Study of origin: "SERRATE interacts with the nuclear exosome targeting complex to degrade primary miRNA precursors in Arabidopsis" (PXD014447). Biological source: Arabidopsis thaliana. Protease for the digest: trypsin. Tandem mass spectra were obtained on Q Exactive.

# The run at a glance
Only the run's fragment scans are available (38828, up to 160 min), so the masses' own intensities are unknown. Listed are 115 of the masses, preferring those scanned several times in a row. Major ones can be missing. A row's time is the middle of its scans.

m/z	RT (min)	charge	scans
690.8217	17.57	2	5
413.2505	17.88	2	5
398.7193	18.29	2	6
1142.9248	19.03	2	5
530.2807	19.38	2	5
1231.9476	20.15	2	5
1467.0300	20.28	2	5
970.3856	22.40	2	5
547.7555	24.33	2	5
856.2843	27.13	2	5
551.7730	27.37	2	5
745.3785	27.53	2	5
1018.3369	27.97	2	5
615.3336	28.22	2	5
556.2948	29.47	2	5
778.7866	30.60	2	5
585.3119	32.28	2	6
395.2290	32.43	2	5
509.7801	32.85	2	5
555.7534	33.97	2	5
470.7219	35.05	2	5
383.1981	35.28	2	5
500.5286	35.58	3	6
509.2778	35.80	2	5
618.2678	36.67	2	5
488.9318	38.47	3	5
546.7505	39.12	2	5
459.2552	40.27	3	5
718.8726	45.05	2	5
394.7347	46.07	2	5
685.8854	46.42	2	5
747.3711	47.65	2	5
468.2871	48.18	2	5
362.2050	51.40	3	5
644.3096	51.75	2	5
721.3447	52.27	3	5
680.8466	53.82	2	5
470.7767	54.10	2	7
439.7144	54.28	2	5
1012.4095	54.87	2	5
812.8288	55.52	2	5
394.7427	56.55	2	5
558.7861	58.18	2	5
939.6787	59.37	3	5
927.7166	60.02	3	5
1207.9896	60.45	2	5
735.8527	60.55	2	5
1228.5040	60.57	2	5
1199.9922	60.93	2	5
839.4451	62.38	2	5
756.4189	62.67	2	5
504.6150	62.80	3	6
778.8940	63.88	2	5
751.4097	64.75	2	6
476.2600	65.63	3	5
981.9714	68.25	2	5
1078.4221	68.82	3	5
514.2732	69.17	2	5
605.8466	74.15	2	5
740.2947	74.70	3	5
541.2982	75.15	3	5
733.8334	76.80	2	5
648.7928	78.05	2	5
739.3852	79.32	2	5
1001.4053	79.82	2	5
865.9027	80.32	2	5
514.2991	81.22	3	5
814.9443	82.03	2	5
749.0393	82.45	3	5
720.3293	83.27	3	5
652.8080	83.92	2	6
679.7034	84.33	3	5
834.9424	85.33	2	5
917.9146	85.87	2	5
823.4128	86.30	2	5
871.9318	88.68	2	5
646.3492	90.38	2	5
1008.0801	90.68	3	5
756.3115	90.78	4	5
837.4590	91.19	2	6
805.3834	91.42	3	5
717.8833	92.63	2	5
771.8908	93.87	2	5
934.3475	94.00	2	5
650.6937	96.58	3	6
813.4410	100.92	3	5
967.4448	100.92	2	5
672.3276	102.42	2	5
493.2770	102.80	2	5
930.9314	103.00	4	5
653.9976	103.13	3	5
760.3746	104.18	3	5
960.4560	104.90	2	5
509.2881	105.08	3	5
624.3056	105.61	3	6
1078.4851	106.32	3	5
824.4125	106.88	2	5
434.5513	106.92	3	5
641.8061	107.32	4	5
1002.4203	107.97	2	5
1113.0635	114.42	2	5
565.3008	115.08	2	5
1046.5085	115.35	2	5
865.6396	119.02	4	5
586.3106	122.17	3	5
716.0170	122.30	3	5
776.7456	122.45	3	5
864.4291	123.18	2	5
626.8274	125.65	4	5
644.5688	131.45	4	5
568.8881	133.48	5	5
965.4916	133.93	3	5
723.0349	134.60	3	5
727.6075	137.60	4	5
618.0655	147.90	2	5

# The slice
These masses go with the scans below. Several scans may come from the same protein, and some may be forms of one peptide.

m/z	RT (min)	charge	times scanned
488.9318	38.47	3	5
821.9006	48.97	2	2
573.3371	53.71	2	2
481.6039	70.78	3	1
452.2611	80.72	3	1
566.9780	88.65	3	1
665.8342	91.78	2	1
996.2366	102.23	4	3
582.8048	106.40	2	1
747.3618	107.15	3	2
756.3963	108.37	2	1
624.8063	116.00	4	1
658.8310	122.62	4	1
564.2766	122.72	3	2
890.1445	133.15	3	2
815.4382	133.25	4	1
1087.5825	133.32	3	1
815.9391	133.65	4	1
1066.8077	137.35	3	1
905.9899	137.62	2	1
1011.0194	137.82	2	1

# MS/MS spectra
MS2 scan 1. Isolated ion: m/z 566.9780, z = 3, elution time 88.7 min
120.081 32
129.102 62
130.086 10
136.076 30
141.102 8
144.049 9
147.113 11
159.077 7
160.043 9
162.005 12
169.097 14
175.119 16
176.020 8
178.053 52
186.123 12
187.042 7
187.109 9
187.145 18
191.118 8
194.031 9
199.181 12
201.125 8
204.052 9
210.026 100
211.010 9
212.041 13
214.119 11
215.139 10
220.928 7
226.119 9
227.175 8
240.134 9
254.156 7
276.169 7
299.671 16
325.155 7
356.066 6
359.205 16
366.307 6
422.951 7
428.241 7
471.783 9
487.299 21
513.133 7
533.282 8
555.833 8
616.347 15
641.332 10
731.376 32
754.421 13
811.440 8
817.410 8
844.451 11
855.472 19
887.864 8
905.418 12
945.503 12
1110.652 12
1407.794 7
Fragment ions: y1 175.119; y3 359.205; y4 487.299; y5 616.347; y6 731.376; y7 844.451; y8 945.503; b6 641.332; b7 754.421; b8 855.472; b8 2+ 428.241; y5-H2O 2+ 299.671; b10-H2O 2+ 533.282
Potential peptides:
#1 NAARDLLTLDEKSPR	near certain
From: Small ribosomal subunit protein uS4z (RPS9B, Q9LXG1)

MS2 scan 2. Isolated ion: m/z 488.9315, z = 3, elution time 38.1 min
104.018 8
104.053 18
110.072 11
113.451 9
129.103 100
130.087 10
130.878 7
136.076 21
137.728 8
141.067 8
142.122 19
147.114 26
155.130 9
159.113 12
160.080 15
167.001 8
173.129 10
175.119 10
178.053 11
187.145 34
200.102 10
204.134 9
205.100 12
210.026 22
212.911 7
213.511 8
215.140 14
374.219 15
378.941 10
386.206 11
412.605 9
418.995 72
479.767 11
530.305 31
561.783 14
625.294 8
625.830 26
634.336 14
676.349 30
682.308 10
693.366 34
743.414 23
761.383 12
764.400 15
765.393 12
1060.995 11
Fragment ions: y1 175.119; y3 374.219; y5 530.305; y6 693.366; y7 764.400; y10 2+ 561.783; y11 2+ 625.830; y12 2+ 676.349; b2 215.140; a2 187.145; immonium Y 136.076
Potential peptides:
#1 LTKDDKAYGVAQR	near certain
From: Small ribosomal subunit protein RACK1z (RACK1A, O24456)

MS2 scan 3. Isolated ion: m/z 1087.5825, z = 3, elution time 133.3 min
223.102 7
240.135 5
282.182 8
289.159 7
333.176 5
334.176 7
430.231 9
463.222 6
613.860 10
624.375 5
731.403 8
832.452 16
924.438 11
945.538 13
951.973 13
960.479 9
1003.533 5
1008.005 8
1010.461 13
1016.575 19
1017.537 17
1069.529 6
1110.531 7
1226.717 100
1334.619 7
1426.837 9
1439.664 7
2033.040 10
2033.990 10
Fragment ions: y7 731.403; y8 832.452; y9 945.538; y10 1016.575; y12 1226.717; y12 2+ 613.860; y14 1426.837; b3 334.176; b4 463.222; b8 924.438; b17 2+ 960.479; b18 2033.040; y19-NH3 2+ 1003.533; b17-NH3 2+ 951.973; b18-H2O 2+ 1008.005; int PIA 282.182
Potential peptides:
#1 GIYEKGFEKPSPIQEESIPIALTGSDILAR via the M+2 peak	very likely
From: DEAD-box ATP-dependent RNA helicase 12 (RH12, Q9M2E0) (or a close relative)

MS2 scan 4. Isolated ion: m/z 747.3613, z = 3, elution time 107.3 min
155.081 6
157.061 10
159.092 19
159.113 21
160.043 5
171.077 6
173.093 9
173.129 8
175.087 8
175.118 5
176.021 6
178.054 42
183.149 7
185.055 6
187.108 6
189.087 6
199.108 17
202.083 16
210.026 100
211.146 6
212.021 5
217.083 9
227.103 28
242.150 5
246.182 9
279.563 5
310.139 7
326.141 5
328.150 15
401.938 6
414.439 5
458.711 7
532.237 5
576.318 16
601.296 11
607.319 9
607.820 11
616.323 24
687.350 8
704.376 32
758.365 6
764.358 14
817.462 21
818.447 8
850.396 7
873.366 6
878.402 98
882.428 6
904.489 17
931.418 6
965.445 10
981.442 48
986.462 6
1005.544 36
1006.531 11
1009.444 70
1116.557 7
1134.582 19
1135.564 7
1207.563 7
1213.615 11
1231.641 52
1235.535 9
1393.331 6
Fragment ions: y2 246.182; y5 576.318; y6 704.376; y7 817.462; y8 904.489; y9 1005.544; y10 1134.582; y11 1231.641; y11 2+ 616.323; b5 601.296; b6 764.358; b7 878.402; b8 1009.444; b10 1235.535; y6-NH3 687.350; y11-H2O 1213.615; y11-H2O 2+ 607.319; a2 173.129; a8 981.442; int TS-H2O 171.077; int TS 189.087; int PE-CO 199.108; int PE 227.103; int LQ 242.150; int PET-H2O 310.139; int PET 328.150; y11-H2O 2+ 13C 607.820
Potential peptides:
#1 SLRDEYNMPETSLQC[+57.0215]GLVK	near certain
From: At1g55570/T5A14_1 (SKS12, Q9ZVV4)

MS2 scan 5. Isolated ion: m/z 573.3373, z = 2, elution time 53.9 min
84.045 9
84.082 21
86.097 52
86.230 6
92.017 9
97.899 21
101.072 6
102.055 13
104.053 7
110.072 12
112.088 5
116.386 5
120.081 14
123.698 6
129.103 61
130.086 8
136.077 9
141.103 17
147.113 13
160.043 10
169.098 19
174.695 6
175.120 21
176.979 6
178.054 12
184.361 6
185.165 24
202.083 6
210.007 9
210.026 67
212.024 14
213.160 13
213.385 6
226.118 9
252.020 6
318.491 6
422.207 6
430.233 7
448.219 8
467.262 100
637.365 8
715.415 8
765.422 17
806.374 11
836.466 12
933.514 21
Fragment ions: y1 147.113; y6 637.365; y8 765.422; y9 836.466; y10 933.514; y10 2+ 467.262; b2 213.160; y1-H2O 129.103; y1-NH3 130.086; a2 185.165; int PAG 226.118; immonium K-NH3 84.082; immonium L/I 86.097; immonium F 120.081
Potential peptides:
#1 VIPAGASAFGKK	very likely
From: Small ribosomal subunit protein uS17x (RPS11C, P42733)

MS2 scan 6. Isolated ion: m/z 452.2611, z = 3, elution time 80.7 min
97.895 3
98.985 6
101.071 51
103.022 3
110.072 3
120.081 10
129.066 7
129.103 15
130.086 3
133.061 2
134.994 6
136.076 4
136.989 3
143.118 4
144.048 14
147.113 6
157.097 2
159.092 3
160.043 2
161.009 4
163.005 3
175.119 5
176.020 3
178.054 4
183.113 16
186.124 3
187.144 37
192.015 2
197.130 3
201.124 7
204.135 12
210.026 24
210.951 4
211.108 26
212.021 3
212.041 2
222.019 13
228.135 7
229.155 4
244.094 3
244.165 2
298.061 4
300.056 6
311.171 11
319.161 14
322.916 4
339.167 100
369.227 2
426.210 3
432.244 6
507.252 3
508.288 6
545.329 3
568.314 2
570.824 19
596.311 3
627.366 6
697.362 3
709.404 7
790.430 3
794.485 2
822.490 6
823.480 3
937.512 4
Fragment ions: y1 147.113; y2 204.135; y3 319.161; y4 432.244; y5 545.329; y11 2+ 570.824; y12 2+ 627.366; b7 697.362; y1-H2O 129.103; y1-NH3 130.086; y2-H2O 186.124; b2-H2O 197.130; b5-NH3 508.288; a2 187.144; a3 244.165; int GRPD 426.210
Potential peptides:
#1 TIGRPDGILIN[+0.9840]GK	toss-up
#2 TLGRPDGILIN[+0.9840]GK	toss-up
Leucine and isoleucine cannot be told apart here.
From: At1g55570/T5A14_1 (SKS12, Q9ZVV4)

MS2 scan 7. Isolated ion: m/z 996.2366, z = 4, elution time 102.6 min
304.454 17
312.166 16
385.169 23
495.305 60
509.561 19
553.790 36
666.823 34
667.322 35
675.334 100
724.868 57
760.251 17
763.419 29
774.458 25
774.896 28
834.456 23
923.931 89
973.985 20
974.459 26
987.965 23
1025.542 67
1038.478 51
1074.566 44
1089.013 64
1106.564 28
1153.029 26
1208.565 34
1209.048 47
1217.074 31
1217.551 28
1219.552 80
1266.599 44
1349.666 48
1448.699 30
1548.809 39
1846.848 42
Fragment ions: y6 774.458; y9 1074.566; y17 1846.848; y17 2+ 923.931; y18 2+ 987.965; y19 2+ 1038.478; y20 2+ 1089.013; y21 2+ 1153.029; y22 2+ 1217.074; y23 2+ 1266.599; b4 495.305; b7 763.419; b8 834.456; b11 1106.564; b11 2+ 553.790; b13 1349.666; b13 2+ 675.334; b14 1448.699; b14 2+ 724.868; y22-NH3 2+ 1208.565; b13-NH3 2+ 666.823; int PEAS 385.169; b13-NH3 2+ 13C 667.322
Potential peptides:
#1 RPQLPGNASNANEVVQQTTQPEASSDAN[+0.9840]GQDWKATLR via the M+2 peak	very likely
From: DEAD-box ATP-dependent RNA helicase 12 (RH12, Q9M2E0)

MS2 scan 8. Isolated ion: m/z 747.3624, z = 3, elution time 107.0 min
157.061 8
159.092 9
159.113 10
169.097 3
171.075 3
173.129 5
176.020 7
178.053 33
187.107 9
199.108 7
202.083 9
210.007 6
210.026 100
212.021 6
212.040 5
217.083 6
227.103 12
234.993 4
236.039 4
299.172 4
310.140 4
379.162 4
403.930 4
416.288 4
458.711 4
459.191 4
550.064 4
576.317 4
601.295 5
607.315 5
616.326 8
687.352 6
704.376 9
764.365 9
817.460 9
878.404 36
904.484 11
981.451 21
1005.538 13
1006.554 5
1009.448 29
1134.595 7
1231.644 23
Same precursor as scan 4 and at about the same time. Recurring here: that scan's y5, y6, y7, y8, y9, y10, y11 and y11 2+.
Fragment ions: y4 416.288; y5 576.317; y6 704.376; y7 817.460; y8 904.484; y9 1005.538; y10 1134.595; y11 1231.644; y11 2+ 616.326; b5 601.295; b6 764.365; b7 878.404; b8 1009.448; y6-NH3 687.352; y11-H2O 2+ 607.315; a2 173.129; a8 981.451; int MPET 459.191
Potential peptides:
#1 SLRDEYNMPETSLQC[+57.0215]GLVK	near certain
From: At1g55570/T5A14_1 (SKS12, Q9ZVV4)

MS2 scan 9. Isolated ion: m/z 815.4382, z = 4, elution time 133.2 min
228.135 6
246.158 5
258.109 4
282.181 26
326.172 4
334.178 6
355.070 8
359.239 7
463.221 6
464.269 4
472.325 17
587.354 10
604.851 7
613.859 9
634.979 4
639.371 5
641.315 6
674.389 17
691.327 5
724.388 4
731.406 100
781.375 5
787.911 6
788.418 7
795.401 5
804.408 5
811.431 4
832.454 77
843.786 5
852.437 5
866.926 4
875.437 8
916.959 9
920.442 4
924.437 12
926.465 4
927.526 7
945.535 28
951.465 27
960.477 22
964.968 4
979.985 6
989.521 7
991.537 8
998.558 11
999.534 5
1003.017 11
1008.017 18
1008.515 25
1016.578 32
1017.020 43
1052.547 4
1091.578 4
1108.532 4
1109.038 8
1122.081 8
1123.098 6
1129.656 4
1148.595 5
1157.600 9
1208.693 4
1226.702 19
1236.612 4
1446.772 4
Fragment ions: y2 246.158; y3 359.239; y4 472.325; y5 587.354; y6 674.389; y7 731.406; y8 832.454; y9 945.535; y10 1016.578; y11 1129.656; y12 1226.702; y12 2+ 613.859; b3 334.178; b4 463.221; b7 795.401; b8 924.437; b9 1052.547; b11 1236.612; b13 1446.772; b14 2+ 787.911; b15 2+ 852.437; b16 2+ 916.959; b17 2+ 960.477; b18 2+ 1017.020; b20 2+ 1122.081; b21 2+ 1157.600; y9-H2O 927.526; y9-H2O 2+ 464.269; y10-H2O 998.558; y10-NH3 999.534; y12-H2O 1208.693; y12-H2O 2+ 604.851; b17-H2O 2+ 951.465; b18-H2O 2+ 1008.017; b18-NH3 2+ 1008.515; b21-H2O 2+ 1148.595; int QE 258.109; int PIA 282.181; b14 2+ 13C 788.418
Potential peptides:
#1 GIYEKGFEKPSPIQEESIPIALTGSDILAR	near certain
From: DEAD-box ATP-dependent RNA helicase 12 (RH12, Q9M2E0) (or a close relative)

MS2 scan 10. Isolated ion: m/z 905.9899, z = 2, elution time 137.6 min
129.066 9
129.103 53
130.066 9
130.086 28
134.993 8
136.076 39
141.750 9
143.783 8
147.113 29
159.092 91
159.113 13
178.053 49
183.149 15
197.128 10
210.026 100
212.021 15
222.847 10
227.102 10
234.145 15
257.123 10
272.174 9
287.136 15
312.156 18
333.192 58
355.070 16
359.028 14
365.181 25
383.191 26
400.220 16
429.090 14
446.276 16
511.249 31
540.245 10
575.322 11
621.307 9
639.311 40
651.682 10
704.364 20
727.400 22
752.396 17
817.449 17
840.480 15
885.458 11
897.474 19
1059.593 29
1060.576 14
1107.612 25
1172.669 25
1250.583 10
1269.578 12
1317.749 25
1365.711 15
Fragment ions: y1 147.113; y2 333.192; y3 446.276; y4 575.322; y5 704.364; y6 817.449; y8 1059.593; y9 1172.669; b3 312.156; b4 383.191; b5 511.249; b6 639.311; b7 752.396; b10 1107.612; b12 1365.711; y1-H2O 129.103; y1-NH3 130.086; b4-H2O 365.181; b6-H2O 621.307; a2 197.128; precursor-NH3 2+ 897.474; int QQ 257.123; int SAQ 287.136; int ISAQ 400.220; immonium W 159.092
Potential peptides:
#1 [-17.0265]-QISAQQINKIEELWK	near certain
From: Regulator of nonsense transcripts 1 homolog (UPF1, Q9FJR0)

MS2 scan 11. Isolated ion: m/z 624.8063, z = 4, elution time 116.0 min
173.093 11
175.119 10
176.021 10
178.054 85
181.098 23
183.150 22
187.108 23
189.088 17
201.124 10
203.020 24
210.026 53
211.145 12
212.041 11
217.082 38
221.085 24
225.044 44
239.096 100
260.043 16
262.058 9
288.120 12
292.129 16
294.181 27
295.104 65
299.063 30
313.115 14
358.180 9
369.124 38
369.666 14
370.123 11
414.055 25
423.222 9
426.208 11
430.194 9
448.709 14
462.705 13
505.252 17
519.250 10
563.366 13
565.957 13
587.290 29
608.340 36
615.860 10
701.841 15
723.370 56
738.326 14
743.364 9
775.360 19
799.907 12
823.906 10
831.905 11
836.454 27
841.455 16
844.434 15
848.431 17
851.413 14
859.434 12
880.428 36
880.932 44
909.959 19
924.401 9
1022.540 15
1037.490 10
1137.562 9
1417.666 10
Fragment ions: y1 175.119; y4 563.366; y6 841.455; y11 1417.666; y13 2+ 823.906; y14 2+ 859.434; y15 2+ 909.959; b2 292.129
Potential peptides:
#1 YQTADVTATKGNEFEDYFLKR	very likely
From: DEAD-box ATP-dependent RNA helicase 12 (RH12, Q9M2E0)

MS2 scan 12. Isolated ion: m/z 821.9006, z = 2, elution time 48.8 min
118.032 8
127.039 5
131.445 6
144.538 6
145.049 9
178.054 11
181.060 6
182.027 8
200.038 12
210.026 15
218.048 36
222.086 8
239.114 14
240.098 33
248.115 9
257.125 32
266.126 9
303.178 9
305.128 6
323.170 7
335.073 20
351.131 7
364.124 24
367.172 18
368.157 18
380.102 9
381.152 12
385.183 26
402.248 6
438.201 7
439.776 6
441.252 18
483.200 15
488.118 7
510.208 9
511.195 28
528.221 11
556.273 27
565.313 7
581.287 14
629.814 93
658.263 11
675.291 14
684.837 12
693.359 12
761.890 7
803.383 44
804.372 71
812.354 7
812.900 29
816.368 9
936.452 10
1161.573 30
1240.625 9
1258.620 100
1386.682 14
Fragment ions: y2 303.178; y3 402.248; y4 565.313; y5 693.359; y7 936.452; y9 1161.573; y9 2+ 581.287; y10 1258.620; y10 2+ 629.814; y11 1386.682; b2 257.125; b3 385.183; y10-H2O 1240.625; y11-H2O 2+ 684.837; b2-H2O 239.114; b2-NH3 240.098; b3-H2O 367.172; b3-NH3 368.157; b7-H2O 804.372; precursor-H2O 2+ 812.900; int QPP 323.170; int PPQD 438.201
Potential peptides:
#1 QQQPPQDQQYVQR	near certain
From: DEAD-box ATP-dependent RNA helicase 12 (RH12, Q9M2E0)

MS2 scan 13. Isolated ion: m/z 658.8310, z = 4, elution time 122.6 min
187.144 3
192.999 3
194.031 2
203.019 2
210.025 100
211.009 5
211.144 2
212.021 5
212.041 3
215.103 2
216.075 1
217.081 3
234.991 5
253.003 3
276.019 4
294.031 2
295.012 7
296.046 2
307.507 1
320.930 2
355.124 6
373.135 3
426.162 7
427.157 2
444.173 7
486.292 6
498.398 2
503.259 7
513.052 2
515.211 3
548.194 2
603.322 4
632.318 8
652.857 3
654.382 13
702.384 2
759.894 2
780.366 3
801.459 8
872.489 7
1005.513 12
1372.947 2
Fragment ions: y6 780.366; y8 1005.513; y8 2+ 503.259; y10 2+ 603.322; y11 2+ 652.857; y12 2+ 702.384; y13 2+ 759.894; b2 217.081; b4-NH3 2+ 215.103
Potential peptides:
#1 TDKTYPAGFMDVVSIPKTNENFR via the M+2 peak	very likely
From: Small ribosomal subunit protein eS4z (RPS4A, Q93VH9) (or a close relative)

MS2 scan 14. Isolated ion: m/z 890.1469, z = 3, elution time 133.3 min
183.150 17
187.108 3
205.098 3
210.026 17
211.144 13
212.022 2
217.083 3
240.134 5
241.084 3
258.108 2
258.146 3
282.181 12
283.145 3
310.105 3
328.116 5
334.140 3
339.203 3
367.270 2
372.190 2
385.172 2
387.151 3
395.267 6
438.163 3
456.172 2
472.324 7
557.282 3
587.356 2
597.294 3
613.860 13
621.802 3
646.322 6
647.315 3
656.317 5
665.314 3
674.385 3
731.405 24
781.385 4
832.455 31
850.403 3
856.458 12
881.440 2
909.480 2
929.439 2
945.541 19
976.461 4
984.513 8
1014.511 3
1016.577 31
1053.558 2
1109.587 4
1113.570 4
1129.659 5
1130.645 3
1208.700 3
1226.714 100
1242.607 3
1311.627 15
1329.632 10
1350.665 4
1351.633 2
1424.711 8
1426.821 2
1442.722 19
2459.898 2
Against scan 9, the neutral mass is about 590.30 Da lighter. Shared peaks include scan 9's y6, y7, y8, y9, y10, y11, y12 and y12 2+. Shifted by that mass, divided by the ion's charge: that scan's b7 to 205.098 (b2 here), b8 to 334.140 (b3 here), b11 to 646.322 (b6 here), b13 to 856.458 (b8 here), b15 2+ to 557.282 (b10 2+ here).
Fragment ions: y4 472.324; y5 587.356; y6 674.385; y7 731.405; y8 832.455; y9 945.541; y10 1016.577; y11 1129.659; y12 1226.714; y12 2+ 613.860; y14 1426.821; b2 205.098; b3 334.140; b6 646.322; b7 2+ 372.190; b8 856.458; b9 984.513; b10 1113.570; b10 2+ 557.282; b11 1242.607; b11 2+ 621.802; b12 1329.632; b12 2+ 665.314; b13 1442.722; y12-H2O 1208.700; b12-H2O 1311.627; b12-H2O 2+ 656.317; b13-H2O 1424.711; int PI-CO 183.150; int PI 211.144; int ES 217.083; int EK-H2O 240.134; int QE 258.108; int EK 258.146; int PIA 282.181; int PIQ 339.203; int QEE 387.151; int IPIA 395.267
Potential peptides:
#1 GFEKPSPIQEESIPIALTGSDILAR	near certain
From: DEAD-box ATP-dependent RNA helicase 12 (RH12, Q9M2E0) (or a close relative)

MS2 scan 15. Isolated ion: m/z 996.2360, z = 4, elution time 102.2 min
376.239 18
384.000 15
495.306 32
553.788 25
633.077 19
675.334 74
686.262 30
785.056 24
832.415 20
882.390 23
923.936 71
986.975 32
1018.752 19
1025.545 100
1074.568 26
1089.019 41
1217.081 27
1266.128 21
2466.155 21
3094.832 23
Fragment ions: y9 1074.568; y17 2+ 923.936; y20 2+ 1089.019; y22 2+ 1217.081; b4 495.306; b11 2+ 553.788; b13 2+ 675.334
Potential peptides:
#1 RPQLPGNASNANEVVQQTTQPEASSDAN[+0.9840]GQDWKATLR via the M+2 peak	toss-up
From: DEAD-box ATP-dependent RNA helicase 12 (RH12, Q9M2E0), if the peptide is right

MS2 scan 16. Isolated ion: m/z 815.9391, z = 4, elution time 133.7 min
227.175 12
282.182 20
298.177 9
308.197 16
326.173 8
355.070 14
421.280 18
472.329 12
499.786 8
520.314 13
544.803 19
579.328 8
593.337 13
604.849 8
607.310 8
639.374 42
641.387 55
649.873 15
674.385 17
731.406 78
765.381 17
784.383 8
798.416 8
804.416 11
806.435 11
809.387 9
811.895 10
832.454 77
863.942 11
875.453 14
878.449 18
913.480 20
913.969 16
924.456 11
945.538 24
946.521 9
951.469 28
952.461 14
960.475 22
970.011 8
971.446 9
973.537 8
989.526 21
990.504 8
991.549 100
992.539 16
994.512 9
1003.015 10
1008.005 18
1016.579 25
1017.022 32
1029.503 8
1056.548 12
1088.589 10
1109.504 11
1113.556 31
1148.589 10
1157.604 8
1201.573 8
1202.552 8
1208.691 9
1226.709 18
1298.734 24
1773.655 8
Fragment ions: y4 472.329; y6 674.385; y7 731.406; y8 832.454; y9 945.538; y10 1016.579; y12 1226.709; b8 924.456; b17 2+ 960.475; b18 2+ 1017.022; b21 2+ 1157.604; y10-H2O 2+ 499.786; y12-H2O 2+ 604.849; b17-H2O 2+ 951.469; b18-H2O 2+ 1008.005; b19-H2O 2+ 1056.548; int PIA 282.182; int SPI 298.177
Potential peptides:
#1 GIYEKGFEKPSPIQEESIPIALTGSDILAR via the M+2 peak	very likely
From: DEAD-box ATP-dependent RNA helicase 12 (RH12, Q9M2E0) (or a close relative)

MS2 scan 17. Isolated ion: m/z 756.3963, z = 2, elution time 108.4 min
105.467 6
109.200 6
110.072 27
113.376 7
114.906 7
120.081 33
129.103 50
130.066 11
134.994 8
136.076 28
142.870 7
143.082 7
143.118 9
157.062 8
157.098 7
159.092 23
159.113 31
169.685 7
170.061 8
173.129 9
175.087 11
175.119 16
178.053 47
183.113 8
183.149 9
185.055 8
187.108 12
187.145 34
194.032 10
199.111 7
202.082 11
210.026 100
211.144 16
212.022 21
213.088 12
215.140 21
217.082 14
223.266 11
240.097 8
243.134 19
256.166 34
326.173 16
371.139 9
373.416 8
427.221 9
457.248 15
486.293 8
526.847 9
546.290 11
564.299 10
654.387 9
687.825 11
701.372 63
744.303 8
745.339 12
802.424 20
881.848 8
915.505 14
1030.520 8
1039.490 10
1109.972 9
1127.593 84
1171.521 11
Fragment ions: y1 175.119; y4 457.248; y6 701.372; y7 802.424; y8 915.505; y9 1030.520; y10 1127.593; y10 2+ 564.299; b2 143.082; b3 256.166; int PDL 326.173; int PDLT 427.221; immonium F 120.081
Potential peptides:
#1 AALEPDLTPFPANR	near certain
From: hypothetical protein (At4g05400, A0A384LFU6)

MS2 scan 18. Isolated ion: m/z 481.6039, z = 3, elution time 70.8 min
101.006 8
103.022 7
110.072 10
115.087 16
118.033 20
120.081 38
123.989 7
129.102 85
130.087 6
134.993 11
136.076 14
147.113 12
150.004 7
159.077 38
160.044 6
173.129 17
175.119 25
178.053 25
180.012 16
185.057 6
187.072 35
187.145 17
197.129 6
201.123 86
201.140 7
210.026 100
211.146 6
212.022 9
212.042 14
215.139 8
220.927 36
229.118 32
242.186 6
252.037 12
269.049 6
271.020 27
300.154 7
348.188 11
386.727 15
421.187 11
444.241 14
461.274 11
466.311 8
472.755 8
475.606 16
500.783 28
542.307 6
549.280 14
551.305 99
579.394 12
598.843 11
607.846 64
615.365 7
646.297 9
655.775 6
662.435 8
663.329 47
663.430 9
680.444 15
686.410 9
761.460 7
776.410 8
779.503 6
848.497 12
Fragment ions: y1 175.119; y6 2+ 386.727; y7 2+ 444.241; y8 2+ 500.783; y9 2+ 551.305; y10 2+ 607.846; b2 229.118; y9-H2O 2+ 542.307; y10-H2O 2+ 598.843; a2 201.123; precursor-H2O 3+ 475.606
Potential peptides:
#1 DLLTLDEKSPRR	near certain
From: Small ribosomal subunit protein uS4z (RPS9B, Q9LXG1)

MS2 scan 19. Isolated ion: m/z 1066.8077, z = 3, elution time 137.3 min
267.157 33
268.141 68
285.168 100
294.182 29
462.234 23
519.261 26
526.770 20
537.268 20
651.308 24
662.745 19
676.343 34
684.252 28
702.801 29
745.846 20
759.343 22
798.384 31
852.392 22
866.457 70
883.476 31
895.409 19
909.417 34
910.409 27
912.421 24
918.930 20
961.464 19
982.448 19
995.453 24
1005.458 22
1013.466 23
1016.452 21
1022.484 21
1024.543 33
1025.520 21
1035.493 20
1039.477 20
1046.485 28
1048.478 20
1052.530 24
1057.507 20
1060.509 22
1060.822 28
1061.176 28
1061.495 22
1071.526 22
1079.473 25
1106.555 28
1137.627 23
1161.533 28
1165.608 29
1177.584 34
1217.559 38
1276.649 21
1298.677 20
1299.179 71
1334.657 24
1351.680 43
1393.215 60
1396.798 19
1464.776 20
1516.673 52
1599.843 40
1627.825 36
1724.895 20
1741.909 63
Fragment ions: y11 1161.533; y17 2+ 910.409; b8 1048.478; y10-NH3 1016.452
Potential peptides:
#1 KEEEMIC[+57.0215]KIC[+57.0215]GESGHFTQGC[+57.0215]PSTLGAN[+0.9840]R via the M+1 peak	toss-up
#2 KEEEMIC[+57.0215]KIC[+57.0215]GESGHFTQ[+0.9840]GC[+57.0215]PSTLGANR via the M+1 peak	long shot
From: CCHC-type domain-containing protein (C24_LOCUS16492, A0A5S9XNB9), if the peptide is right

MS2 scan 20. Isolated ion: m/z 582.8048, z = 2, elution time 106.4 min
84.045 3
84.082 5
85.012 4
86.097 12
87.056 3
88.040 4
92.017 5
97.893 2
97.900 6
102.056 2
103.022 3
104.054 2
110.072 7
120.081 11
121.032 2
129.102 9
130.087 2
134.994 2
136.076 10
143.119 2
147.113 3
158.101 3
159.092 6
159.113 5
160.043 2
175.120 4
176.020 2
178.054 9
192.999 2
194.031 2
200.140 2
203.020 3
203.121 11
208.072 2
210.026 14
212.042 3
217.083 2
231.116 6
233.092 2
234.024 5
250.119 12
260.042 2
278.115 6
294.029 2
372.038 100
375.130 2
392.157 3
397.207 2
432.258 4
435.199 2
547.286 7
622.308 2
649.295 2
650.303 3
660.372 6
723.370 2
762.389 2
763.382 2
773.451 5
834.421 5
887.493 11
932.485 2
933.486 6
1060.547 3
Fragment ions: y1 175.120; y4 432.258; y5 547.286; y6 660.372; y7 773.451; y8 887.493; b2 278.115; b3 392.157; b3-NH3 375.130; a1 87.056; a2 250.119; immonium L/I 86.097; immonium D 88.040; immonium Y 136.076
Potential peptides:
#1 NYNLLDAVSR	near certain
From: At1g55570/T5A14_1 (SKS12, Q9ZVV4)

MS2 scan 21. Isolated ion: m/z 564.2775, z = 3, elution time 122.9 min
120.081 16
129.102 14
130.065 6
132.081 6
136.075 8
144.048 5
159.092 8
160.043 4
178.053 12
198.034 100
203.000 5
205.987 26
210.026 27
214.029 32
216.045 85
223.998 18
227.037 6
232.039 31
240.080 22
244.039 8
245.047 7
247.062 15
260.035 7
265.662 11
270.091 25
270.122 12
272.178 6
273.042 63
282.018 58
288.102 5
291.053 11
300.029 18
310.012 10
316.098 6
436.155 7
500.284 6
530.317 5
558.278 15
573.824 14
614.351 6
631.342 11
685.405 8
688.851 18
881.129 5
Fragment ions: y4 530.317; y4 2+ 265.662; y9 2+ 573.824; y10 2+ 631.342; y11 2+ 688.851; precursor-H2O 3+ 558.278; immonium F 120.081; immonium W 159.092
Potential peptides:
#1 QWDDFLQLDAQRR	likely
From: CCHC-type domain-containing protein (C24_LOCUS16492, A0A5S9XNB9), if the peptide is right

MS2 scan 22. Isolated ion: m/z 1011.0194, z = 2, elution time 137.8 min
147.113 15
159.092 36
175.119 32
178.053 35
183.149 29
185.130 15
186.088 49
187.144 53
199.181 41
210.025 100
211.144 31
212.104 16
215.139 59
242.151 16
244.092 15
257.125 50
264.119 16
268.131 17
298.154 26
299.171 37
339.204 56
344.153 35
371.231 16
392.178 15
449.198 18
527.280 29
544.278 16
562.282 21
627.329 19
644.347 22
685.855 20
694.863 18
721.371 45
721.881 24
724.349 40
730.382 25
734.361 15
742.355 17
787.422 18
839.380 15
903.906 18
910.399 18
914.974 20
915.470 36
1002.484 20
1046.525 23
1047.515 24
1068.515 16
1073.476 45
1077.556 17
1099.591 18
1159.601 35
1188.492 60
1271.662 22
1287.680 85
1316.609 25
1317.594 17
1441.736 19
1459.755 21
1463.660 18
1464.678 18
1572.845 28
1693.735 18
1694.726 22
Fragment ions: y3 264.119; y4 392.178; y5 449.198; y6 562.282; y8 734.361; b5 527.280; b9 1046.525; b10 1159.601; b11 1287.680; b12 2+ 694.863; b13 1459.755; b13 2+ 730.382; b14 1572.845; b17 2+ 914.974; y6-H2O 544.278; b3-H2O 268.131; b12-H2O 2+ 685.855; b13-H2O 1441.736; b13-H2O 2+ 721.371; precursor-NH3 2+ 1002.484; int ALG 242.151; int GQA 257.125; int LGQ 299.171; int PLQ 339.204; b17 2+ 13C 915.470
Potential peptides:
#1 TSPLQFEKDIQTALGQASS	very likely
From: Probable glutathione peroxidase 2 (GPX2, O04922)
Probably co-isolated: TIIDDFKDYADLC[+57.0215]FER/2 at m/z 1010.97, with y1 175.119; b2 215.139; y5 724.349; y8 1073.476; y9 1188.492; y11 1463.660

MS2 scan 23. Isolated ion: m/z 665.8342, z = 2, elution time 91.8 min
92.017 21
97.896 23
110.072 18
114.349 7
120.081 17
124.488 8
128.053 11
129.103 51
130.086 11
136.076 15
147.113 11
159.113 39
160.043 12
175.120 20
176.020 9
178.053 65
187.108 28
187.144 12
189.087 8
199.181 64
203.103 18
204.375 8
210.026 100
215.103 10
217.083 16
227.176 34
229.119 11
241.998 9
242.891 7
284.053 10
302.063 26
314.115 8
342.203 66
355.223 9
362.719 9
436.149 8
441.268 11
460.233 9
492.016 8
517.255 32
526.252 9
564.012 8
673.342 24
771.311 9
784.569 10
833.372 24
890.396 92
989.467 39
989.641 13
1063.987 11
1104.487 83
Fragment ions: y1 175.120; y4 460.233; y5 517.255; y7 673.342; y8 833.372; y9 890.396; y10 989.467; y11 1104.487; b2 227.176; b3 342.203; b4 441.268; a2 199.181; int DV-CO 187.108; int DV 215.103; int LD 229.119
Potential peptides:
#1 ILDVGC[+57.0215]GVGGPMR	near certain
From: 24-methylenesterol C-methyltransferase 2 (SMT2, Q39227)

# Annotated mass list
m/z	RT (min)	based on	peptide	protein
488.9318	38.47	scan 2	LTKDDKAYGVAQR	RACK1A
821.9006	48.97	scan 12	QQQPPQDQQYVQR	RH12
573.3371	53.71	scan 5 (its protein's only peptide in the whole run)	VIPAGASAFGKK	RPS11C (rests on one peptide)
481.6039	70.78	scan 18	DLLTLDEKSPRR	RPS9B
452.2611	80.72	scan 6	TIGRPDGILIN[+0.9840]GK (I or L uncertain)	SKS12
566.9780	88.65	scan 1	NAARDLLTLDEKSPR	RPS9B
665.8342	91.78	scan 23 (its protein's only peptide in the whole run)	ILDVGC[+57.0215]GVGGPMR	SMT2 (rests on one peptide)
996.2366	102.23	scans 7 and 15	RPQLPGNASNANEVVQQTTQPEASSDAN[+0.9840]GQDWKATLR via the M+2 peak	RH12
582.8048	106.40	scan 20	NYNLLDAVSR	SKS12
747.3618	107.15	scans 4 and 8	SLRDEYNMPETSLQC[+57.0215]GLVK	SKS12
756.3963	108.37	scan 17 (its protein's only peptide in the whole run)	AALEPDLTPFPANR	hypothetical protein (A0A384LFU6) (rests on one peptide)
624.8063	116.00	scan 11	YQTADVTATKGNEFEDYFLKR	RH12
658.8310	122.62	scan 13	TDKTYPAGFMDVVSIPKTNENFR via the M+2 peak	RPS4A (or a close relative)
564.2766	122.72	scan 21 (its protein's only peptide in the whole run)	QWDDFLQLDAQRR (uncertain)	CCHC-type domain-containing protein (A0A5S9XNB9), if the peptide is right (rests on one peptide)
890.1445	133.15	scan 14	GFEKPSPIQEESIPIALTGSDILAR	RH12 (or a close relative)
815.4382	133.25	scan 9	GIYEKGFEKPSPIQEESIPIALTGSDILAR	RH12 (or a close relative)
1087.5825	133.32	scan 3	GIYEKGFEKPSPIQEESIPIALTGSDILAR via the M+2 peak	RH12 (or a close relative)
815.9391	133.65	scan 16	GIYEKGFEKPSPIQEESIPIALTGSDILAR via the M+2 peak	RH12 (or a close relative)
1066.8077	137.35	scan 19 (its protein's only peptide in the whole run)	KEEEMIC[+57.0215]KIC[+57.0215]GESGHFTQGC[+57.0215]PSTLGAN[+0.9840]R via the M+1 peak (only a guess)	CCHC-type domain-containing protein (A0A5S9XNB9), if the peptide is right (rests on one peptide)
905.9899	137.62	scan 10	[-17.0265]-QISAQQINKIEELWK	UPF1
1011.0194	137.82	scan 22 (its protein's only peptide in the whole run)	TSPLQFEKDIQTALGQASS	GPX2 (rests on one peptide)

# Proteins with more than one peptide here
- Scans 1 and 18: 2 peptides of Small ribosomal subunit protein uS4z (RPS9B, Q9LXG1). These scans cover residues 56-71 of its 198 residues.
- Scans 3, 7, 9, 11, 12, 14 and 16: 5 peptides of DEAD-box ATP-dependent RNA helicase 12 (RH12, Q9M2E0). These scans cover residues 30-42, 69-105, 113-133 and 138-167 of its 498 residues. 2 of the peptides could also come from a close relative. Scan 15 may belong here too.
- Scans 4, 6, 8 and 20: 3 peptides of At1g55570/T5A14_1 (SKS12, Q9ZVV4). These scans cover residues 186-198, 468-477 and 526-544 of its 555 residues.